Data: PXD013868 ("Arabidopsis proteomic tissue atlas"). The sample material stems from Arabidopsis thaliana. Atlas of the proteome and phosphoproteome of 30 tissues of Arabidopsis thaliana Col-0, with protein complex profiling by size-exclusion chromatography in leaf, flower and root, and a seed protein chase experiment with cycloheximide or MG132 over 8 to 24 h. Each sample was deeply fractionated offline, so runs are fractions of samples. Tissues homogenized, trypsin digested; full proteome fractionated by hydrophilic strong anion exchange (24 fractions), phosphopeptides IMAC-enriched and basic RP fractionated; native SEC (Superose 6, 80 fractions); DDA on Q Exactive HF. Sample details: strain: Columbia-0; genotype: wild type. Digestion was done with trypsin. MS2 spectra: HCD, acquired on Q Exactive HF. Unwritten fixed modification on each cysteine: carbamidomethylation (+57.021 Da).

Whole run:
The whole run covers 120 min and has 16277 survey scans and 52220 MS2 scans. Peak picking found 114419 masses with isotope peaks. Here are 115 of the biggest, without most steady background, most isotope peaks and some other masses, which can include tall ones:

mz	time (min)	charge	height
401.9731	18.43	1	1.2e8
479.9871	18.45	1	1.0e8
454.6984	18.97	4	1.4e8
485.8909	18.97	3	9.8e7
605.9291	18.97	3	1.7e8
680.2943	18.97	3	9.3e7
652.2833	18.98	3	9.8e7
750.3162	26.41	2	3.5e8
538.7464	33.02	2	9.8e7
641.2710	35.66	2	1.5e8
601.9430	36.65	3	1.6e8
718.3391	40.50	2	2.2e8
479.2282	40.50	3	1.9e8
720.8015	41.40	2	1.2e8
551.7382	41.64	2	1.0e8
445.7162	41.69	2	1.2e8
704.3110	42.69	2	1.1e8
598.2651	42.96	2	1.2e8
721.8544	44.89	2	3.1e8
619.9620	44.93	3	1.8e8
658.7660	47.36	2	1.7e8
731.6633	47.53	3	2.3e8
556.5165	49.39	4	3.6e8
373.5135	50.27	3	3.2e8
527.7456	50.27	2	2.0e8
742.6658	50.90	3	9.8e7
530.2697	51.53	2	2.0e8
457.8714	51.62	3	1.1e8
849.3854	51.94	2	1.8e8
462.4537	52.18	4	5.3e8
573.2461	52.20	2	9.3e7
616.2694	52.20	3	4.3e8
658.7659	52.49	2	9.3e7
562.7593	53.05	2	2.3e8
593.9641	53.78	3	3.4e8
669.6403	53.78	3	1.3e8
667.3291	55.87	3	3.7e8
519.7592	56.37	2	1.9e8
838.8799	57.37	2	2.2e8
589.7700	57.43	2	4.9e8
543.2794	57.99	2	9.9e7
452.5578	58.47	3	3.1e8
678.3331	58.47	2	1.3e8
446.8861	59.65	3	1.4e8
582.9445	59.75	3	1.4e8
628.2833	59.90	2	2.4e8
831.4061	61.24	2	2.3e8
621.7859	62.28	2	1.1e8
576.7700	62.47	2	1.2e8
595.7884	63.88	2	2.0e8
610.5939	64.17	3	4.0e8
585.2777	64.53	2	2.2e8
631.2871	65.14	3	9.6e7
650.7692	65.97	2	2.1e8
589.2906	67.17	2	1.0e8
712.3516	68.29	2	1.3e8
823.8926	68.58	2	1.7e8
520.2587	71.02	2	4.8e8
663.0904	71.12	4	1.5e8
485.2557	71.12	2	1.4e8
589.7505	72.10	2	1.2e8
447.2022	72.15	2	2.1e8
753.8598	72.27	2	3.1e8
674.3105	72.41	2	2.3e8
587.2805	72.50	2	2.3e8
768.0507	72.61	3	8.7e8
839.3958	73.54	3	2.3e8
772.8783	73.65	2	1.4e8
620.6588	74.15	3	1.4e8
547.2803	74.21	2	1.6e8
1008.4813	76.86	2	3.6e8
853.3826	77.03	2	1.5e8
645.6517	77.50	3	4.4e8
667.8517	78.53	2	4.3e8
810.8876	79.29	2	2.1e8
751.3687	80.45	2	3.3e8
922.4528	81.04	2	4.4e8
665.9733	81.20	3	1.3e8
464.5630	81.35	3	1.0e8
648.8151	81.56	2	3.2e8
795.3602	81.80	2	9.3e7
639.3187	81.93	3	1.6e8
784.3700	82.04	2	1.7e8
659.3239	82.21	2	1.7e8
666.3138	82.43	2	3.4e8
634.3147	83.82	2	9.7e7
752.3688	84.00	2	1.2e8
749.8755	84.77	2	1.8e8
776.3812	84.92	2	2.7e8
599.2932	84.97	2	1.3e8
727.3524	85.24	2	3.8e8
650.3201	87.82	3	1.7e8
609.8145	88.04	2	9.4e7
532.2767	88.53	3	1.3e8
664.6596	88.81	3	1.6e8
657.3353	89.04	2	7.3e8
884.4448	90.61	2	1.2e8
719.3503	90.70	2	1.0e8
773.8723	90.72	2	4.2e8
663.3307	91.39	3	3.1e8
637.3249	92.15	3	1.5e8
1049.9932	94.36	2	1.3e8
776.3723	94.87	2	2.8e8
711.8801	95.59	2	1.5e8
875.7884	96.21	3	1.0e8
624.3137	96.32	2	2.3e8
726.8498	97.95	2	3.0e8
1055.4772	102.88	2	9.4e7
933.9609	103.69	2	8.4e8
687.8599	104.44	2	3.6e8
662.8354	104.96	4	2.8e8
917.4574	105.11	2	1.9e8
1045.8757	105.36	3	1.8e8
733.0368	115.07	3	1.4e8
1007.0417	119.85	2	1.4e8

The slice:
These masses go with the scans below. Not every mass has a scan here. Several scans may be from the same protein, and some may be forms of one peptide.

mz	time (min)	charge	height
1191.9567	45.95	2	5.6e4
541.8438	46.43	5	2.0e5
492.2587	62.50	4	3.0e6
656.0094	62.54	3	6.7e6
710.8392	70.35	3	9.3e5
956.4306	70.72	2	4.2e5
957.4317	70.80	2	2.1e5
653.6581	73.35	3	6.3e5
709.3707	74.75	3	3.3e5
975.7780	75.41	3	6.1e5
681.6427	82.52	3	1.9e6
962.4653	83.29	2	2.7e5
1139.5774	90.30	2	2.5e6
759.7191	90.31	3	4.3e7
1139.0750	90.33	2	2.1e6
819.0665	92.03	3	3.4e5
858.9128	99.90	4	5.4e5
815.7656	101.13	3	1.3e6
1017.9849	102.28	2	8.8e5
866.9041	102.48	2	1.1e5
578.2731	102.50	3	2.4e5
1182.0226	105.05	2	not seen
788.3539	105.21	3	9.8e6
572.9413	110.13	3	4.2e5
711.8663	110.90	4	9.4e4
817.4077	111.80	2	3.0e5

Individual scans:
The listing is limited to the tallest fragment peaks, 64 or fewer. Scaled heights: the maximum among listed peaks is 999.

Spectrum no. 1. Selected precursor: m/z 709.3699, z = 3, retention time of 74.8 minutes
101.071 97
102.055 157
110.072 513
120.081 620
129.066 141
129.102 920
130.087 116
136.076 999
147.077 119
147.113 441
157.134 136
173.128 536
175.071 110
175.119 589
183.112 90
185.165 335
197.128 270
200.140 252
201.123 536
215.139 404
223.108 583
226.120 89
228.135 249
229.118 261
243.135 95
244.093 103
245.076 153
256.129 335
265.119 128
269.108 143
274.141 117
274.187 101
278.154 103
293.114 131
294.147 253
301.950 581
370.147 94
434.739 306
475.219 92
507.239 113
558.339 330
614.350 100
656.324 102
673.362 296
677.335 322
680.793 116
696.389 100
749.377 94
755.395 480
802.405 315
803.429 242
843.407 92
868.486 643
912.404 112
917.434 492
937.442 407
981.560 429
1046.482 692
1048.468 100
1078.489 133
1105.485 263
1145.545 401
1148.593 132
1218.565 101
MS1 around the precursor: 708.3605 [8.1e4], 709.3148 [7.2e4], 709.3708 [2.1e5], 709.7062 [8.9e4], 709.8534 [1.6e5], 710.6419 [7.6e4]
Peptide candidates:
1. TAKPEEVLIVEDEN[Deamidated]GNIVR: 0.98
Assignments: {"175.119": "y1 +R", "274.187": "y2 +V", "558.339": "y5 +GNI", "673.362": "y6 +N[Deamidated]", "802.405": "y7 +E", "917.434": "y8 +D", "1046.482": "y9 +E", "1145.545": "y10 +V", "656.324": "b6", "755.395": "b7 +V", "868.486": "b8 +L", "434.739": "b8 2+", "981.560": "b9 +I", "102.055": "imm E"}

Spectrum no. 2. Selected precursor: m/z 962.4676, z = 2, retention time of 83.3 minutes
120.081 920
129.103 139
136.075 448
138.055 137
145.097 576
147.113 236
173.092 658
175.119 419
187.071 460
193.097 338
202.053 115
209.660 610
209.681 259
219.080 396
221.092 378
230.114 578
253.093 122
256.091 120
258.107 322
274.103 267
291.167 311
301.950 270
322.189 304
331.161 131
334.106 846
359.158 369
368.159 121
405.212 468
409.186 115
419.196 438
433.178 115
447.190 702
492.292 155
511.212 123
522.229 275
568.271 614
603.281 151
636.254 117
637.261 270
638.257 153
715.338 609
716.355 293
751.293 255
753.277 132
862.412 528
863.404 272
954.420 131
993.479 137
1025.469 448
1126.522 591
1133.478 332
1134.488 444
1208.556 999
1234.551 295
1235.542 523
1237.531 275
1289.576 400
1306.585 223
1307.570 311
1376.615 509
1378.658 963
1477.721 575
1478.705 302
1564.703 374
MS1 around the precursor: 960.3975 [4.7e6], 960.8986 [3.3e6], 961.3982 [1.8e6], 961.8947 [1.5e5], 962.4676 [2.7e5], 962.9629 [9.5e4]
Peptide candidates:
1. AM[Oxidation]DIVGISQDEQEGIFR: 0.90
Assignments: {"175.119": "y1 +R", "322.189": "y2 +F", "492.292": "y4 +GI", "1208.556": "y10", "1378.658": "y12 +GI", "1477.721": "y13 +V", "219.080": "b2 +AM[Oxidation]", "334.106": "b3 +D", "447.190": "b4 +I", "603.281": "b6 +VG", "716.355": "b7 +I", "419.196": "a4", "120.081": "imm F"}

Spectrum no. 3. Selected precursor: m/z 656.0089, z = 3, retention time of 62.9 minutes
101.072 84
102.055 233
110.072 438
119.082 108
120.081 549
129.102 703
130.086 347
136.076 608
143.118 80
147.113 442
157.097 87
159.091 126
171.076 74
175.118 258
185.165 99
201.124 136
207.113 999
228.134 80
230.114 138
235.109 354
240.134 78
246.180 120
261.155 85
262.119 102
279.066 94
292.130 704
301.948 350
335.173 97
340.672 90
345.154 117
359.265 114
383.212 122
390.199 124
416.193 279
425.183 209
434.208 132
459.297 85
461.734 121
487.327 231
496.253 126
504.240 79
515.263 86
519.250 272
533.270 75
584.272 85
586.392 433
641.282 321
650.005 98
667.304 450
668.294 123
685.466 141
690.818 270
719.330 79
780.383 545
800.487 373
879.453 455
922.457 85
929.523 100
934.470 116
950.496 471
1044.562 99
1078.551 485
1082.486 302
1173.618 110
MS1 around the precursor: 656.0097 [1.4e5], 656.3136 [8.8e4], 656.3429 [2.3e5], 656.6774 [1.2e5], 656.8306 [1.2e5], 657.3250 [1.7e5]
Peptide candidates:
1. VGKEHELEDEDVVQIVK: 0.99
Assignments: {"147.113": "y1 +K", "246.180": "y2 +V", "359.265": "y3 +I", "487.327": "y4 +Q", "586.392": "y5 +V", "685.466": "y6 +V", "800.487": "y7 +D", "929.523": "y8 +E", "1044.562": "y9 +D", "157.097": "b2 +VG", "340.672": "b6 2+", "922.457": "b8 +LE", "461.734": "b8 2+", "519.250": "b9 2+ +D", "641.282": "b11 2+ +ED", "690.818": "b12 2+ +V", "130.086": "y1-NH3", "129.102": "a2", "650.005": "precursor-H2O 3+", "101.072": "imm Q", "102.055": "imm E", "110.072": "imm H"}

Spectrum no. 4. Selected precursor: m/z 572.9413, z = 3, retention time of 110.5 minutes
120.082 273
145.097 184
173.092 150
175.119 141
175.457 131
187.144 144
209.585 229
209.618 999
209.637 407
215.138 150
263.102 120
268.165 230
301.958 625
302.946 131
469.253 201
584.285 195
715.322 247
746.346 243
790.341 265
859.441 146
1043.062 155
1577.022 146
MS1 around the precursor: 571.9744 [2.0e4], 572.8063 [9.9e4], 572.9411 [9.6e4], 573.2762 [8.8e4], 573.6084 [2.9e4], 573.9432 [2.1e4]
Peptide candidates:
1. M[Oxidation]RLDEEVLMDFFR: 0.90
Assignments: {"175.119": "y1 +R", "469.253": "y3 +FF", "584.285": "y4 +D", "715.322": "y5 +M", "790.341": "b6", "120.082": "imm F"}

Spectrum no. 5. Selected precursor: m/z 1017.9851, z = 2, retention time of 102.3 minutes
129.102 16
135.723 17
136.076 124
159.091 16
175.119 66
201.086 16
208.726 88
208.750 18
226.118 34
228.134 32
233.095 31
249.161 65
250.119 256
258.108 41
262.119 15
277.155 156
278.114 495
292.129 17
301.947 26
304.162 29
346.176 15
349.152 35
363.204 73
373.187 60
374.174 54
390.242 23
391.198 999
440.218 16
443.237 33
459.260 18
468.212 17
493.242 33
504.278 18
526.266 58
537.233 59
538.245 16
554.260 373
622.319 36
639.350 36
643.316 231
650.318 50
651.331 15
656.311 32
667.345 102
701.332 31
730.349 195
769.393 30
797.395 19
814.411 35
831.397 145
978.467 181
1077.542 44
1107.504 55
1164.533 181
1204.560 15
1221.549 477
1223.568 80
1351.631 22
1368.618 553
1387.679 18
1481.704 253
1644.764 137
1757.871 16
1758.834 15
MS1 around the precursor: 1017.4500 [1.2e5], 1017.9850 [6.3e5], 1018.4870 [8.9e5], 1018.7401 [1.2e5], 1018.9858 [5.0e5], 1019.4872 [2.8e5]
Peptide candidates:
1. NYLYIFGGEFTSPNQER: 0.99
Assignments: {"175.119": "y1 +R", "304.162": "y2 +E", "643.316": "y5 +PNQ", "730.349": "y6 +S", "831.397": "y7 +T", "978.467": "y8 +F", "1107.504": "y9 +E", "1164.533": "y10 +G", "1221.549": "y11 +G", "1368.618": "y12 +F", "1481.704": "y13 +I", "1644.764": "y14 +Y", "278.114": "b2 +NY", "391.198": "b3 +L", "554.260": "b4 +Y", "667.345": "b5 +I", "814.411": "b6 +F", "1204.560": "b10", "373.187": "b3-H2O", "374.174": "b3-NH3", "537.233": "b4-NH3", "650.318": "b5-NH3", "797.395": "b6-NH3", "250.119": "a2", "363.204": "a3", "526.266": "a4", "639.350": "a5", "249.161": "int(YL-CO)", "258.108": "int(QE)", "262.119": "int(FGG)", "277.155": "int(YL)", "440.218": "int(YLY)", "136.076": "imm Y"}

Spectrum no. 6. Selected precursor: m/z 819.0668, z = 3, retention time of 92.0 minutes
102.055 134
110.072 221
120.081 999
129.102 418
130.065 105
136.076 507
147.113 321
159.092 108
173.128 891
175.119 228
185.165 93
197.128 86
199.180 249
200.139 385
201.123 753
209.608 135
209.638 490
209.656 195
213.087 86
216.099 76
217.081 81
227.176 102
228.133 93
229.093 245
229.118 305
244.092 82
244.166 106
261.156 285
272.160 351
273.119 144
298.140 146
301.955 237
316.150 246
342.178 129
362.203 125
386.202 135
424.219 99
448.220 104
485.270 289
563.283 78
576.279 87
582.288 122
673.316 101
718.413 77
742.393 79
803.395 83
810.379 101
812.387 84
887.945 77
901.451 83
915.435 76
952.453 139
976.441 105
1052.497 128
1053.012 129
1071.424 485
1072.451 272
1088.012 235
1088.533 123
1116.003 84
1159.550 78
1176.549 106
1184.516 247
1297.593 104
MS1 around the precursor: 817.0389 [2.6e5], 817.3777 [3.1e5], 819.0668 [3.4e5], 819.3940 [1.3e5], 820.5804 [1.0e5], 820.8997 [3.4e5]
Peptide candidates: unidentified

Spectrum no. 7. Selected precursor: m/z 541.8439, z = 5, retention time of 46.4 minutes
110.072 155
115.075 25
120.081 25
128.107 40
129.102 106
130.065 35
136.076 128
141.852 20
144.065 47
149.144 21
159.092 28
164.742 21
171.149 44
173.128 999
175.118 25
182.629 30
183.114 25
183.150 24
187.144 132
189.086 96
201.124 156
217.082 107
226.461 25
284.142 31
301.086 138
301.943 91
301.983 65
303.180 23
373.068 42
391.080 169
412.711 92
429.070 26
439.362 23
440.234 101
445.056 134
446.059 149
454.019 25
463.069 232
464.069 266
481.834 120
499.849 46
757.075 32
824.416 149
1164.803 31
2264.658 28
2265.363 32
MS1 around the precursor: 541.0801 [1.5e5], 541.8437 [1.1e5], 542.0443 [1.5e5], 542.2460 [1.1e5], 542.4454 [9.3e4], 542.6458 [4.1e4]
Peptide candidates:
1. SIDTMEAHHHNYNETTPWTHQR: 0.60
2. another sequence or form: 0.40
Assignments: {"175.118": "y1 +R", "303.180": "y2 +Q", "440.234": "y3 +H", "824.416": "y6 +PWT", "412.711": "y6 2+", "201.124": "b2 +SI", "183.114": "b2-H2O", "173.128": "a2", "189.086": "int(DT-CO)", "217.082": "int(DT)", "284.142": "int(PW)", "110.072": "imm H", "136.076": "imm Y", "159.092": "imm W"}

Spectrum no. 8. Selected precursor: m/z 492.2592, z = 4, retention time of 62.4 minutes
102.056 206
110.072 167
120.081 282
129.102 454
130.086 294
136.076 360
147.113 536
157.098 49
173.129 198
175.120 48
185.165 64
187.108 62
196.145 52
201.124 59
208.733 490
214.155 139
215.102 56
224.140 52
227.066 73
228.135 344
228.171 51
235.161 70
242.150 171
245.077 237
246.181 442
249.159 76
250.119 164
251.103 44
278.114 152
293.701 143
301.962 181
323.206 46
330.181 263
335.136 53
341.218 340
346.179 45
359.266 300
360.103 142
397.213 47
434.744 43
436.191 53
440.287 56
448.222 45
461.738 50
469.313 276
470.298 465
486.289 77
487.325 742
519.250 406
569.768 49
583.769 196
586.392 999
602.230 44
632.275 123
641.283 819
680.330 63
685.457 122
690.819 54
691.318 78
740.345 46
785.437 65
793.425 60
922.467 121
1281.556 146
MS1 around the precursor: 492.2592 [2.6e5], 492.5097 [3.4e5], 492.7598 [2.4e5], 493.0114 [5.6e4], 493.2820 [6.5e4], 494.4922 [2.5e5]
Same neutral mass as scan 3, at another charge and at about the same time. Shared peaks include that scan's b11 2+, b12 2+, y1, y2, y3, y4, y5 and y6.
Peptide candidates:
1. VGKEHELEDEDVVQIVK: 0.99
Assignments: {"147.113": "y1 +K", "246.181": "y2 +V", "359.266": "y3 +I", "487.325": "y4 +Q", "586.392": "y5 +V", "293.701": "y5 2+", "685.457": "y6 +V", "157.098": "b2 +VG", "680.330": "b6", "793.425": "b7 +L", "397.213": "b7 2+", "922.467": "b8 +E", "461.738": "b8 2+", "519.250": "b9 2+ +D", "583.769": "b10 2+ +E", "1281.556": "b11 +D", "641.283": "b11 2+", "690.819": "b12 2+ +V", "740.345": "b13 2+ +V", "130.086": "y1-NH3", "228.171": "y2-H2O", "469.313": "y4-H2O", "470.298": "y4-NH3", "632.275": "b11-H2O 2+", "129.102": "a2", "187.108": "int(DV-CO)", "214.155": "int(QI-CO)", "215.102": "int(DV)", "227.066": "int(ED-H2O)", "228.135": "int(VQ)", "242.150": "int(QI)", "245.077": "int(ED)", "341.218": "int(VQI)", "360.103": "int(DED)", "440.287": "int(VVQI)", "102.056": "imm E", "110.072": "imm H", "691.318": "b12 2+ isotope"}

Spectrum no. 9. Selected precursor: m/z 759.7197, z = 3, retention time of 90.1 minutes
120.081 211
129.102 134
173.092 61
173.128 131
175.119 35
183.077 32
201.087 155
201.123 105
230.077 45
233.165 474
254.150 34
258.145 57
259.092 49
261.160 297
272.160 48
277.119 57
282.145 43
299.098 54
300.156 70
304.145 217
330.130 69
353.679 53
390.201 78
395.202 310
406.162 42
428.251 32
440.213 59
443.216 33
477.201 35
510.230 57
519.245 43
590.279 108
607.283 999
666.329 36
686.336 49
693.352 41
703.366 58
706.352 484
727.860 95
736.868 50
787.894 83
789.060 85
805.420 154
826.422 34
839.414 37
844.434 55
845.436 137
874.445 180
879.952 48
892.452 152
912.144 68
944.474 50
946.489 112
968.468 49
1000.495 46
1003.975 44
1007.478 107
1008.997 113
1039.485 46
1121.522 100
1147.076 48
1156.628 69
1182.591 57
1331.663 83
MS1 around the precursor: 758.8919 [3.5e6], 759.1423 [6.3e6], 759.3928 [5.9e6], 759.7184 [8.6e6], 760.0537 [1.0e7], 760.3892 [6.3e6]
Peptide candidates:
1. LFEEALKDPLNDSVVPDGYR: 0.99
Assignments: {"175.119": "y1 +R", "395.202": "y3 +GY", "510.230": "y4 +D", "607.283": "y5 +P", "304.145": "y5 2+", "706.352": "y6 +V", "353.679": "y6 2+", "805.420": "y7 +V", "892.452": "y8 +S", "1007.478": "y9 +D", "1121.522": "y10 +N", "1331.663": "y12 +PL", "666.329": "y12 2+", "787.894": "y14 2+ +KD", "844.434": "y15 2+ +L", "879.952": "y16 2+ +A", "944.474": "y17 2+ +E", "1008.997": "y18 2+ +E", "261.160": "b2 +LF", "390.201": "b3 +E", "519.245": "b4 +E", "590.279": "b5 +A", "703.366": "b6 +L", "946.489": "b8 +KD", "1156.628": "b10 +PL", "693.352": "b12 2+ +ND", "736.868": "b13 2+ +S", "874.445": "y8-H2O", "727.860": "b13-H2O 2+", "233.165": "a2", "173.092": "int(EA-CO)", "183.077": "int(EA-H2O)", "201.087": "int(EA)", "230.077": "int(ND)", "259.092": "int(EE)", "277.119": "int(FE)", "330.130": "int(EEA)", "406.162": "int(FEE)", "428.251": "int(ALKD)", "440.213": "int(DPLN)", "443.216": "int(EEAL)", "477.201": "int(FEEA)", "120.081": "imm F"}

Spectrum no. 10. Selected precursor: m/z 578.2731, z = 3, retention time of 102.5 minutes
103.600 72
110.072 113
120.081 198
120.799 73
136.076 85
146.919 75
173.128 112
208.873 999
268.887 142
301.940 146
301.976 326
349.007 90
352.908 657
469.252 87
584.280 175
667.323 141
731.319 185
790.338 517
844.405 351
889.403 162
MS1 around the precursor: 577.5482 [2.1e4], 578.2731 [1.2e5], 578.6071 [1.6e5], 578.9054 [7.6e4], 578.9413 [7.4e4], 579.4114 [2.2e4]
Against scan 4, the neutral mass is about 16.00 Da heavier. Recurring here: that scan's b6, y3 and y4. Shifted by that mass: scan 4's y5 to 731.319.
Peptide candidates:
1. M[Oxidation]RLDEEVLM[Oxidation]DFFR: 0.90
Assignments: {"469.252": "y3 +FFR", "584.280": "y4 +D", "731.319": "y5 +M[Oxidation]", "844.405": "y6 +L", "790.338": "b6", "889.403": "b7 +V", "120.081": "imm F"}

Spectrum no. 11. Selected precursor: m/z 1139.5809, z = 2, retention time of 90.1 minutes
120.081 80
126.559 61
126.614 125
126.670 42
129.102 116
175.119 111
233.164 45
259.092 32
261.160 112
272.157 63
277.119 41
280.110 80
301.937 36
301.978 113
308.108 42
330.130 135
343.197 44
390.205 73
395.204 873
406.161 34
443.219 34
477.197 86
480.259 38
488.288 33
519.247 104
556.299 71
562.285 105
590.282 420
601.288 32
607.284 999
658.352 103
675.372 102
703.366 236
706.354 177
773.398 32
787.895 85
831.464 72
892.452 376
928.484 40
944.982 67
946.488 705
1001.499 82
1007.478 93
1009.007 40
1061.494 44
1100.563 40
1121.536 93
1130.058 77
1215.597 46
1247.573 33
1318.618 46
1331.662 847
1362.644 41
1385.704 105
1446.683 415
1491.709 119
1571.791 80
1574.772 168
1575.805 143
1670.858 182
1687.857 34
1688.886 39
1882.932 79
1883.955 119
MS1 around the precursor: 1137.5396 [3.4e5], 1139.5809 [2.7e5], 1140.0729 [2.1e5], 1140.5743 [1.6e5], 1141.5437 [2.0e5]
Peptide candidates:
1. LFEEALKDPLNDSVVPDGYR as its M+1 isotope: 0.99
Assignments: {"175.119": "y1 +R", "395.204": "y3 +GY", "607.284": "y5 +PD", "706.354": "y6 +V", "892.452": "y8 +SV", "1007.478": "y9 +D", "1121.536": "y10 +N", "1331.662": "y12 +PL", "1446.683": "y13 +D", "1574.772": "y14 +K", "787.895": "y14 2+", "1687.857": "y15 +L", "1009.007": "y18 2+ +EEA", "261.160": "b2 +LF", "390.205": "b3 +E", "519.247": "b4 +E", "590.282": "b5 +A", "703.366": "b6 +L", "831.464": "b7 +K", "946.488": "b8 +D", "1385.704": "b12", "1571.791": "b14 +SV", "1670.858": "b15 +V", "1882.932": "b17 +PD", "928.484": "b8-H2O", "233.164": "a2", "562.285": "a5", "675.372": "a6", "1130.058": "precursor-H2O 2+", "259.092": "int(EE)", "277.119": "int(FE)", "330.130": "int(EEA)", "406.161": "int(FEE)", "477.197": "int(FEEA)", "120.081": "imm F"}

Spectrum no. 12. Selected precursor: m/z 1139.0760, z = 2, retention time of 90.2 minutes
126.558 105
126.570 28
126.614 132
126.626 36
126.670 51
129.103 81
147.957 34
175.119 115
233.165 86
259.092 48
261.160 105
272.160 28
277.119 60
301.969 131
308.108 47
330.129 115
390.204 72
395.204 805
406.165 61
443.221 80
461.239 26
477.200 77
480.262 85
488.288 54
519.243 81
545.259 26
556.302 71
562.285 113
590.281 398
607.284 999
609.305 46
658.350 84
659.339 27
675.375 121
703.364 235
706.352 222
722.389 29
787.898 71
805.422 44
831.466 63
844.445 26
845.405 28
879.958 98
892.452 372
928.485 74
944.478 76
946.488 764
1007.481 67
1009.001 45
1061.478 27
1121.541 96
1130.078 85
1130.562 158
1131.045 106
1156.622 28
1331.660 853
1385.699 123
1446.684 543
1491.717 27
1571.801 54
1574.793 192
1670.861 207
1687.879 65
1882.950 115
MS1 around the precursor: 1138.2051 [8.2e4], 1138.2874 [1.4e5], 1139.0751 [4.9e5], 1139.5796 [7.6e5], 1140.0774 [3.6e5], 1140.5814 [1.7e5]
Same neutral mass as scan 9, at another charge and at about the same time. The peaks in common include that scan's y8, y9, y12, y14 2+, y15 2+, y16 2+, y17 2+ and y18 2+.
Peptide candidates:
1. LFEEALKDPLNDSVVPDGYR: 0.99
Assignments: {"175.119": "y1 +R", "395.204": "y3 +GY", "607.284": "y5 +PD", "706.352": "y6 +V", "805.422": "y7 +V", "892.452": "y8 +S", "1007.481": "y9 +D", "1331.660": "y12 +PLN", "1446.684": "y13 +D", "1574.793": "y14 +K", "787.898": "y14 2+", "1687.879": "y15 +L", "844.445": "y15 2+", "879.958": "y16 2+ +A", "944.478": "y17 2+ +E", "1009.001": "y18 2+ +E", "261.160": "b2 +LF", "390.204": "b3 +E", "519.243": "b4 +E", "590.281": "b5 +A", "703.364": "b6 +L", "831.466": "b7 +K", "946.488": "b8 +D", "1156.622": "b10 +PL", "1385.699": "b12 +ND", "1571.801": "b14 +SV", "1670.861": "b15 +V", "1882.950": "b17 +PD", "928.485": "b8-H2O", "233.165": "a2", "562.285": "a5", "675.375": "a6", "1130.078": "precursor-H2O 2+", "1130.562": "precursor-NH3 2+", "259.092": "int(EE)", "277.119": "int(FE)", "330.129": "int(EEA)", "406.165": "int(FEE)", "477.200": "int(FEEA)"}

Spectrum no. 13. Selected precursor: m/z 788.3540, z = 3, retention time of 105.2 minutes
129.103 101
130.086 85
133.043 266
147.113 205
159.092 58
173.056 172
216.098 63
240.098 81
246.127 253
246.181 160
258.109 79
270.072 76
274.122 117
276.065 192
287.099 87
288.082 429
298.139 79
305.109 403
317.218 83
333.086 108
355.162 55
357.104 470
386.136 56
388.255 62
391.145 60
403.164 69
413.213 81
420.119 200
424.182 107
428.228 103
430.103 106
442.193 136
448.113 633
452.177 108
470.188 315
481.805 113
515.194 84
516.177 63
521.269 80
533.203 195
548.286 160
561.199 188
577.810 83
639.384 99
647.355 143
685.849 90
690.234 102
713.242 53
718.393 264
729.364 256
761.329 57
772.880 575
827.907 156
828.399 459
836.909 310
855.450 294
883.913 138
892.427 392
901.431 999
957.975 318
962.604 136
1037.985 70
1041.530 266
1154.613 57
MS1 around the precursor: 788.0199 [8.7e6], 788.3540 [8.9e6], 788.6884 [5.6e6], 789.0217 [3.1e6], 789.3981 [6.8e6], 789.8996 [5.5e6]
Peptide candidates:
1. DGDCIEQSSTDIWHAVCAAVK as its M+1 isotope: 0.99
Assignments: {"147.113": "y1 +K", "246.181": "y2 +V", "317.218": "y3 +A", "388.255": "y4 +A", "548.286": "y5 +C", "647.355": "y6 +V", "718.393": "y7 +A", "855.450": "y8 +H", "428.228": "y8 2+", "1041.530": "y9 +W", "521.269": "y9 2+", "1154.613": "y10 +I", "577.810": "y10 2+", "685.849": "y12 2+ +TD", "729.364": "y13 2+ +S", "772.880": "y14 2+ +S", "836.909": "y15 2+ +Q", "901.431": "y16 2+ +E", "957.975": "y17 2+ +I", "1037.985": "y18 2+ +C", "173.056": "b2 +DG", "288.082": "b3 +D", "448.113": "b4 +C", "561.199": "b5 +I", "690.234": "b6 +E", "129.103": "y1-H2O", "130.086": "y1-NH3", "827.907": "y15-H2O 2+", "828.399": "y15-NH3 2+", "892.427": "y16-H2O 2+", "270.072": "b3-H2O", "430.103": "b4-H2O", "420.119": "a4", "533.203": "a5", "216.098": "int(QS)", "240.098": "int(EQ-H2O)", "246.127": "int(CI-CO)", "258.109": "int(EQ)", "274.122": "int(CI)", "276.065": "int(DC)", "333.086": "int(GDC)", "391.145": "int(SSTD)", "403.164": "int(CIE)", "133.043": "imm C(cam)", "159.092": "imm W"}

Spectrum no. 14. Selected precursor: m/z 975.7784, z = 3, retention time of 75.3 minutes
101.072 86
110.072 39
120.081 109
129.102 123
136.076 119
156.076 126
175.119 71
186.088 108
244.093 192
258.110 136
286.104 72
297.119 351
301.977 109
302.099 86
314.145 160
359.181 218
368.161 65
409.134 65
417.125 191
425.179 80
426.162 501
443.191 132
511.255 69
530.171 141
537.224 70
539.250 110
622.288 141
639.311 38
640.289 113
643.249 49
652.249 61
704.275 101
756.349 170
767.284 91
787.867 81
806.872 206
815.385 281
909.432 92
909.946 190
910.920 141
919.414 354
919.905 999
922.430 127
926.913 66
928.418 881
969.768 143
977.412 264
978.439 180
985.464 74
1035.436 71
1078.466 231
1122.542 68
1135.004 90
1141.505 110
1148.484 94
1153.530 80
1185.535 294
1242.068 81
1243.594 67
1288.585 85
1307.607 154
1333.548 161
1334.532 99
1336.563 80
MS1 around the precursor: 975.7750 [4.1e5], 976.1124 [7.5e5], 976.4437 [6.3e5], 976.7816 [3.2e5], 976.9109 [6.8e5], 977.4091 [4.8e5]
Peptide candidates:
1. QGQEITISTDYDLKGDENTICM[Oxidation]SYK: 0.90
Assignments: {"704.275": "y5", "1333.548": "y11", "787.867": "y13 2+ +LK", "926.913": "y15 2+ +YD", "1078.466": "y18 2+ +STD", "1135.004": "y19 2+ +I", "1185.535": "y20 2+ +T", "1242.068": "y21 2+ +I", "186.088": "b2 +QG", "314.145": "b3 +Q", "443.191": "b4 +E", "129.102": "y1-H2O", "1153.530": "y20-CH4SO 2+", "297.119": "b3-NH3", "425.179": "b4-H2O", "426.162": "b4-NH3", "539.250": "b5-NH3", "639.311": "b6-H2O", "640.289": "b6-NH3", "101.072": "a1", "969.768": "precursor-H2O 3+", "302.099": "int(GDE)", "136.076": "imm Y"}

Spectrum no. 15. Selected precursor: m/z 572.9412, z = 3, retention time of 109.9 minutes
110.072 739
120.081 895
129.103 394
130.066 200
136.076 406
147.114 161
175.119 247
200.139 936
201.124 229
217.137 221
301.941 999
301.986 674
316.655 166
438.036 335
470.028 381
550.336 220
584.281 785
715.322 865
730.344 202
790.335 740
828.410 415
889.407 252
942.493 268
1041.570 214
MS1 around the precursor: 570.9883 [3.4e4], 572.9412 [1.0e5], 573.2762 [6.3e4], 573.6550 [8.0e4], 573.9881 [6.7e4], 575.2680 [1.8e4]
The same precursor as scan 4. Recurring here: that scan's b6, y1, y4 and y5.
Peptide candidates:
1. M[Oxidation]RLDEEVLMDFFR: 0.90
Assignments: {"175.119": "y1 +R", "584.281": "y4 +DFF", "715.322": "y5 +M", "828.410": "y6 +L", "790.335": "b6", "889.407": "b7 +V", "120.081": "imm F"}

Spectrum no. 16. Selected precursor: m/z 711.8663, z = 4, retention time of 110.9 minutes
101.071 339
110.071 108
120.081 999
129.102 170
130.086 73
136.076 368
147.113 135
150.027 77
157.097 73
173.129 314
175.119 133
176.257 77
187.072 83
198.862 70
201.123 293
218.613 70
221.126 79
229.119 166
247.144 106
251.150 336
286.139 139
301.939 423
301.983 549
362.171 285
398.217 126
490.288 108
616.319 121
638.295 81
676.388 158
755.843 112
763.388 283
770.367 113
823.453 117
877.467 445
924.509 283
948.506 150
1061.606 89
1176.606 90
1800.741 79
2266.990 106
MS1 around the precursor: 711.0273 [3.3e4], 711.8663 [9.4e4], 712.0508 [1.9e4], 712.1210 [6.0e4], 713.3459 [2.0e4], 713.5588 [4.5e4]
Peptide candidates:
1. LHFFAFPNDKFDLQQATFSVLTEK as its M+1 isotope: 0.85
2. another sequence or form: 0.15
Assignments: {"147.113": "y1 +K", "490.288": "y4 +LTE", "676.388": "y6 +SV", "823.453": "y7 +F", "924.509": "y8 +T", "251.150": "b2 +LH", "398.217": "b3 +F", "616.319": "b5 +FA", "763.388": "b6 +F", "129.102": "y1-H2O", "130.086": "y1-NH3", "101.071": "imm Q", "110.071": "imm H", "120.081": "imm F"}

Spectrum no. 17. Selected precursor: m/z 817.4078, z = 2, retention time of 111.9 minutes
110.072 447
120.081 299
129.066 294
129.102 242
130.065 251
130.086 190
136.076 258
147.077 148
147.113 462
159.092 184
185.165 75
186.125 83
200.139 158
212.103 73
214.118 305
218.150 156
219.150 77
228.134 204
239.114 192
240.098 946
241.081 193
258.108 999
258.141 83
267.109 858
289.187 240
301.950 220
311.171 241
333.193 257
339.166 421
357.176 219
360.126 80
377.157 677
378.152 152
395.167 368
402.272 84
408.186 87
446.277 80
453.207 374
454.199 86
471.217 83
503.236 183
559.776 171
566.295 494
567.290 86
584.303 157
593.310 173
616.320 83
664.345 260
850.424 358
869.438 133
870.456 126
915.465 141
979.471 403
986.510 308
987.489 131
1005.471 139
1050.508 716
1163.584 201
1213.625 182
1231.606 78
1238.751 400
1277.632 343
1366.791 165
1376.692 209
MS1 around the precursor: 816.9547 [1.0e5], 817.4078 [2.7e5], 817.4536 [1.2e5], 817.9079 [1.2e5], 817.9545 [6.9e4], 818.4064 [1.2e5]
Peptide candidates:
1. EQVNLAEWAM[Oxidation]LWK: 0.99
Assignments: {"147.113": "y1 +K", "333.193": "y2 +W", "446.277": "y3 +L", "593.310": "y4 +M[Oxidation]", "664.345": "y5 +A", "850.424": "y6 +W", "979.471": "y7 +E", "1050.508": "y8 +A", "1163.584": "y9 +L", "1277.632": "y10 +N", "1376.692": "y11 +V", "258.108": "b2 +EQ", "357.176": "b3 +V", "471.217": "b4 +N", "584.303": "b5 +L", "129.102": "y1-H2O", "130.086": "y1-NH3", "915.465": "y7-CH4SO", "986.510": "y8-CH4SO", "240.098": "b2-H2O", "241.081": "b2-NH3", "339.166": "b3-H2O", "453.207": "b4-H2O", "566.295": "b5-H2O", "186.125": "int(VN-CO)", "200.139": "int(QV-CO)", "214.118": "int(VN)", "228.134": "int(QV)", "159.092": "imm W"}

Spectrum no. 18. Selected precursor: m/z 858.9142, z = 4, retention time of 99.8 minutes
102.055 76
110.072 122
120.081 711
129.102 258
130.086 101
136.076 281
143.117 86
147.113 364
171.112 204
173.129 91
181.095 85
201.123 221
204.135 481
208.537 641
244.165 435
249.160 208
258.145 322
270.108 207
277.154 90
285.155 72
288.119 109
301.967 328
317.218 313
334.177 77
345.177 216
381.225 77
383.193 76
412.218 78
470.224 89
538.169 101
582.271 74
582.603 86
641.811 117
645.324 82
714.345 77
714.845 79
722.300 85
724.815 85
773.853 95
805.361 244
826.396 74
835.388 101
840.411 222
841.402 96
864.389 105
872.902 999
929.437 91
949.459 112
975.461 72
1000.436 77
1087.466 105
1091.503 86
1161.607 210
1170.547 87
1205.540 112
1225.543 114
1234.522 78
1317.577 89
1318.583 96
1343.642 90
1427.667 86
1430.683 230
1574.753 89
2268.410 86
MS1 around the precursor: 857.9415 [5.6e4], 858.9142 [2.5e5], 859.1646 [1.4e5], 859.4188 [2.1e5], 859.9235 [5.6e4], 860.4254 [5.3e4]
Peptide candidates:
1. SGLSGLSSHPFIDEFIPTVNQDDGICYTHPK as its M+1 isotope: 0.90
Assignments: {"147.113": "y1 +K", "244.165": "y2 +P", "381.225": "y3 +H", "805.361": "y6 +CYT", "975.461": "y8 +GI", "1205.540": "y10 +DD", "773.853": "y13 2+ +VNQ", "872.902": "y15 2+ +PT", "582.271": "y15 3+", "929.437": "y16 2+ +I", "258.145": "b3 +SGL", "345.177": "b4 +S", "826.396": "b9", "1427.667": "b14", "714.345": "b14 2+", "1574.753": "b15 +F", "129.102": "y1-H2O", "130.086": "y1-NH3", "864.389": "y15-NH3 2+", "143.117": "int(GL-CO)", "171.112": "int(GL)", "173.129": "int(LS-CO)", "201.123": "int(LS)", "412.218": "int(PTVN)", "102.055": "imm E", "110.072": "imm H", "120.081": "imm F", "136.076": "imm Y", "582.603": "y15 3+ isotope", "714.845": "b14 2+ isotope"}

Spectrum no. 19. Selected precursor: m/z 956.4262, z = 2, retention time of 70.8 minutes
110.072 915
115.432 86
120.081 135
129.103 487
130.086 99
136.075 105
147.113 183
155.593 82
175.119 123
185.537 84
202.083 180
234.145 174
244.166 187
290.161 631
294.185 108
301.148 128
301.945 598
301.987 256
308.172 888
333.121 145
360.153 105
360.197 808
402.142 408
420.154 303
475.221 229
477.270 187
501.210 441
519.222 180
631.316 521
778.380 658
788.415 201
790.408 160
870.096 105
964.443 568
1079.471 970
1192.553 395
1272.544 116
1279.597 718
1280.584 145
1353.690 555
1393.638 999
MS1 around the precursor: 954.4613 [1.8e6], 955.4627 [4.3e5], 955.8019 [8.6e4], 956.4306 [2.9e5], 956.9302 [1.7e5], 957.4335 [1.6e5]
Peptide candidates:
1. MSNSVNSLDGEFGVDGQR: 0.99
Assignments: {"175.119": "y1 +R", "360.197": "y3 +GQ", "475.221": "y4 +D", "631.316": "y6 +GV", "778.380": "y7 +F", "964.443": "y9 +GE", "1079.471": "y10 +D", "1192.553": "y11 +L", "1279.597": "y12 +S", "1393.638": "y13 +N", "333.121": "b3 +MSN", "420.154": "b4 +S", "519.222": "b5 +V", "402.142": "b4-H2O", "501.210": "b5-H2O", "202.083": "int(SN)", "301.148": "int(NSV)", "120.081": "imm F"}

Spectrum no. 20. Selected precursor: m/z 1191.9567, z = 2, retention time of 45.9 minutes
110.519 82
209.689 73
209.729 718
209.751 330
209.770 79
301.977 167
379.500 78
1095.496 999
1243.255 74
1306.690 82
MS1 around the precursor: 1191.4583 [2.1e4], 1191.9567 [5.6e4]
Peptide candidates:
1. SWTNNSDCCYWDGITCDTK: 0.55
2. another sequence or form: 0.45
Assignments: {"1095.496": "y9"}

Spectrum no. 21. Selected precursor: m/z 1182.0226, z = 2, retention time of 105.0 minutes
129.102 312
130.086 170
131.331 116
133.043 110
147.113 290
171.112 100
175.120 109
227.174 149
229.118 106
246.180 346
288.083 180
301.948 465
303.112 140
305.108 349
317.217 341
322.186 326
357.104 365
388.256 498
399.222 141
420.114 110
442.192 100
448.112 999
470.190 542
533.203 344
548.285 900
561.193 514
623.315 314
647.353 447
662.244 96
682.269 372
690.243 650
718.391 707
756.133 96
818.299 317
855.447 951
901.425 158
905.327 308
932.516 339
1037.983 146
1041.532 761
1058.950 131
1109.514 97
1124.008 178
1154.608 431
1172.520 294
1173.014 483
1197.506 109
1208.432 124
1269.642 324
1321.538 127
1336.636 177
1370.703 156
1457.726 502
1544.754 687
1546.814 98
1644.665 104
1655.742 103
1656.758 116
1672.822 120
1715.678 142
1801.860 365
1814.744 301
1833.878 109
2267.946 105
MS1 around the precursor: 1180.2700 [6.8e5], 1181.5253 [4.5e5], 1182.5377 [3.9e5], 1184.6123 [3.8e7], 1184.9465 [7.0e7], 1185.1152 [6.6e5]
Peptide candidates:
1. DGDCIEQSSTDIWHAVCAAVK as its M+1 isotope: 0.99
Assignments: {"147.113": "y1 +K", "246.180": "y2 +V", "317.217": "y3 +A", "388.256": "y4 +A", "548.285": "y5 +C", "647.353": "y6 +V", "718.391": "y7 +A", "855.447": "y8 +H", "1041.532": "y9 +W", "1154.608": "y10 +I", "1269.642": "y11 +D", "1370.703": "y12 +T", "1457.726": "y13 +S", "1544.754": "y14 +S", "1672.822": "y15 +Q", "1801.860": "y16 +E", "901.425": "y16 2+", "1037.983": "y18 2+ +CI", "1124.008": "y20 2+ +GD", "288.083": "b3 +DGD", "448.112": "b4 +C", "561.193": "b5 +I", "690.243": "b6 +E", "818.299": "b7 +Q", "905.327": "b8 +S", "1208.432": "b11 +STD", "1321.538": "b12 +I", "1644.665": "b14 +WH", "1715.678": "b15 +A", "1814.744": "b16 +V", "1058.950": "b19 2+ +CAA", "129.102": "y1-H2O", "130.086": "y1-NH3", "420.114": "a4", "533.203": "a5", "662.244": "a6", "1172.520": "precursor-H2O 2+", "1173.014": "precursor-NH3 2+", "171.112": "int(AV)", "229.118": "int(DI)", "303.112": "int(CAA)", "133.043": "imm C(cam)"}

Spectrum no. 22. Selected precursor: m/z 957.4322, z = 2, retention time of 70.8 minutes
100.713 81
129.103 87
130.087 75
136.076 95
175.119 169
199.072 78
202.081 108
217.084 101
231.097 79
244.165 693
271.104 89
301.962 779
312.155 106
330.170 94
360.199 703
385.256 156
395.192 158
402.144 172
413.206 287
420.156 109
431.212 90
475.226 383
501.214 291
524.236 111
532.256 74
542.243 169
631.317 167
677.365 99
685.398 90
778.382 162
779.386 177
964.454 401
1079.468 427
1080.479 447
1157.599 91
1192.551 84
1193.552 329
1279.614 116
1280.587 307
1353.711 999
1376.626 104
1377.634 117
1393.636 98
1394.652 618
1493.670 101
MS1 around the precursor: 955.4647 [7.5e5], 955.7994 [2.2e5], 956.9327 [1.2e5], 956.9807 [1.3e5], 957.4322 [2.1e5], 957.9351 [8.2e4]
Peptide candidates:
1. MSNSVNSLDGEFGVDGQR as its M+2 isotope: 0.99
Assignments: {"175.119": "y1 +R", "360.199": "y3 +GQ", "475.226": "y4 +D", "631.317": "y6 +GV", "778.382": "y7 +F", "964.454": "y9 +GE", "1079.468": "y10 +D", "1192.551": "y11 +L", "1279.614": "y12 +S", "1393.636": "y13 +N", "420.156": "b4", "1376.626": "y13-NH3", "402.144": "b4-H2O", "501.214": "b5-H2O", "779.386": "y7 isotope", "1080.479": "y10 isotope", "1193.552": "y11 isotope", "1377.634": "y13-NH3 isotope"}

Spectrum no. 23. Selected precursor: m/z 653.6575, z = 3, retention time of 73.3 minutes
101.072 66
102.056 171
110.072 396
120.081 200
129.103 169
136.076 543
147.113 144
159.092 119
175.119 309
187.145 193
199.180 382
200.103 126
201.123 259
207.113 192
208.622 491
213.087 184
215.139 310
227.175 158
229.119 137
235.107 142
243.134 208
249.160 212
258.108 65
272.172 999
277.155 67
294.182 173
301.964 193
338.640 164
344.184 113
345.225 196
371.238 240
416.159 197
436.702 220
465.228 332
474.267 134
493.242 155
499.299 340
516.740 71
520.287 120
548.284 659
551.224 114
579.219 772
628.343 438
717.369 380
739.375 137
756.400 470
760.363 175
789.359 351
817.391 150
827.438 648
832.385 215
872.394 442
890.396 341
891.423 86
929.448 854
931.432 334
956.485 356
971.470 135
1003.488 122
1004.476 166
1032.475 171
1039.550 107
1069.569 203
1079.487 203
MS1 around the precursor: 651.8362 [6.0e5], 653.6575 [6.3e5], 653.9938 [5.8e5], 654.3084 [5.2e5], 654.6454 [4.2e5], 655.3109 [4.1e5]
Peptide candidates:
1. HDYYPLTLEAQEQVPR: 0.99
Assignments: {"175.119": "y1 +R", "272.172": "y2 +P", "371.238": "y3 +V", "499.299": "y4 +Q", "628.343": "y5 +E", "756.400": "y6 +Q", "827.438": "y7 +A", "956.485": "y8 +E", "1069.569": "y9 +L", "416.159": "b3 +HDY", "579.219": "b4 +Y", "338.640": "b5 2+ +P", "789.359": "b6 +L", "890.396": "b7 +T", "1003.488": "b8 +L", "739.375": "y6-NH3", "872.394": "b7-H2O", "436.702": "b7-H2O 2+", "493.242": "b8-H2O 2+", "551.224": "a4", "187.145": "int(LT-CO)", "200.103": "int(AQ)", "215.139": "int(LT)", "243.134": "int(LE)", "258.108": "int(QE)", "344.184": "int(TLE)", "101.072": "imm Q", "102.056": "imm E", "110.072": "imm H", "136.076": "imm Y"}
Probable co-eluting peptide: DRYIPDGNTPDGWEGLR [z=3] - y3 345.225, y4 474.267, b4 548.284, y6 717.369, b6 760.363, y8 929.448, b8 931.432, b9 1032.475

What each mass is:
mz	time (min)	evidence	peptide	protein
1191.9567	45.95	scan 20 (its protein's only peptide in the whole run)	SWTNNSDCCYWDGITCDTK (uncertain)	Uncharacterized protein (A0A654EG60), if the peptide is right (rests on one peptide)
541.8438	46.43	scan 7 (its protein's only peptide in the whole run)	SIDTMEAHHHNYNETTPWTHQR (uncertain)	SLAH3, if the peptide is right (rests on one peptide)
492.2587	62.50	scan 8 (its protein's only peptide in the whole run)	VGKEHELEDEDVVQIVK	DRG3 (rests on one peptide)
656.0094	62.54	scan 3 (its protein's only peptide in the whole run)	VGKEHELEDEDVVQIVK	DRG3 (rests on one peptide)
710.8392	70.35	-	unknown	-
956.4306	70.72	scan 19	MSNSVNSLDGEFGVDGQR	At2g21480
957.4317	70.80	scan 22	MSNSVNSLDGEFGVDGQR as its M+2 isotope	At2g21480
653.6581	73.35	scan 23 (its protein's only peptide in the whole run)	HDYYPLTLEAQEQVPR	ELM1 (rests on one peptide)
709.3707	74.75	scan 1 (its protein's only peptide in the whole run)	TAKPEEVLIVEDEN[Deamidated]GNIVR	XPO1B (rests on one peptide)
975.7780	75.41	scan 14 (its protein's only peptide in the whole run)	QGQEITISTDYDLKGDENTICM[Oxidation]SYK	Pyruvate kinase (A0A178UH02) (rests on one peptide)
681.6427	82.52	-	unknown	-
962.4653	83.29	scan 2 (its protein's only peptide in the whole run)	AM[Oxidation]DIVGISQDEQEGIFR	XI-I (rests on one peptide)
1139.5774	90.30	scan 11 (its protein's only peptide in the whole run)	LFEEALKDPLNDSVVPDGYR as its M+1 isotope	ACX1.2 (rests on one peptide)
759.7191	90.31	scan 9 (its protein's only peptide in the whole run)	LFEEALKDPLNDSVVPDGYR	ACX1.2 (rests on one peptide)
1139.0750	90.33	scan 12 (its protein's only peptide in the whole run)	LFEEALKDPLNDSVVPDGYR	ACX1.2 (rests on one peptide)
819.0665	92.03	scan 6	unknown	-
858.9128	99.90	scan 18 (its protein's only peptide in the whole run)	SGLSGLSSHPFIDEFIPTVNQDDGICYTHPK as its M+1 isotope	SOG1 (rests on one peptide)
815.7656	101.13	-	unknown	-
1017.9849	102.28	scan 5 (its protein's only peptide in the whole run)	NYLYIFGGEFTSPNQER	hypothetical protein (A0A7G2FJ54) (rests on one peptide)
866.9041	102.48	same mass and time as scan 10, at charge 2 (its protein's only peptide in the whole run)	M[Oxidation]RLDEEVLM[Oxidation]DFFR	SEC6 (rests on one peptide)
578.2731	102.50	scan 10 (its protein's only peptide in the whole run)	M[Oxidation]RLDEEVLM[Oxidation]DFFR	SEC6 (rests on one peptide)
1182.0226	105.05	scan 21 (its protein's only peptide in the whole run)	DGDCIEQSSTDIWHAVCAAVK as its M+1 isotope	FGGY carbohydrate kinase domain-containing protein (A0A5S9XZF4) (rests on one peptide)
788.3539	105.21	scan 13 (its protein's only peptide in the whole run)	DGDCIEQSSTDIWHAVCAAVK as its M+1 isotope	FGGY carbohydrate kinase domain-containing protein (A0A5S9XZF4) (rests on one peptide)
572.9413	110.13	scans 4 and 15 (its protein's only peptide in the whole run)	M[Oxidation]RLDEEVLMDFFR	SEC6 (rests on one peptide)
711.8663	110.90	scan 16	LHFFAFPNDKFDLQQATFSVLTEK as its M+1 isotope	At2g21480
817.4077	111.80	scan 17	EQVNLAEWAM[Oxidation]LWK	At2g21480

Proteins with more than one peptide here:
- Scans 16, 17, 19 and 22: 3 peptides of Probable receptor-like protein kinase At2g21480 (At2g21480, Q9SJT0). These scans cover residues 132-155, 415-432 and 732-744 of its 871 residues.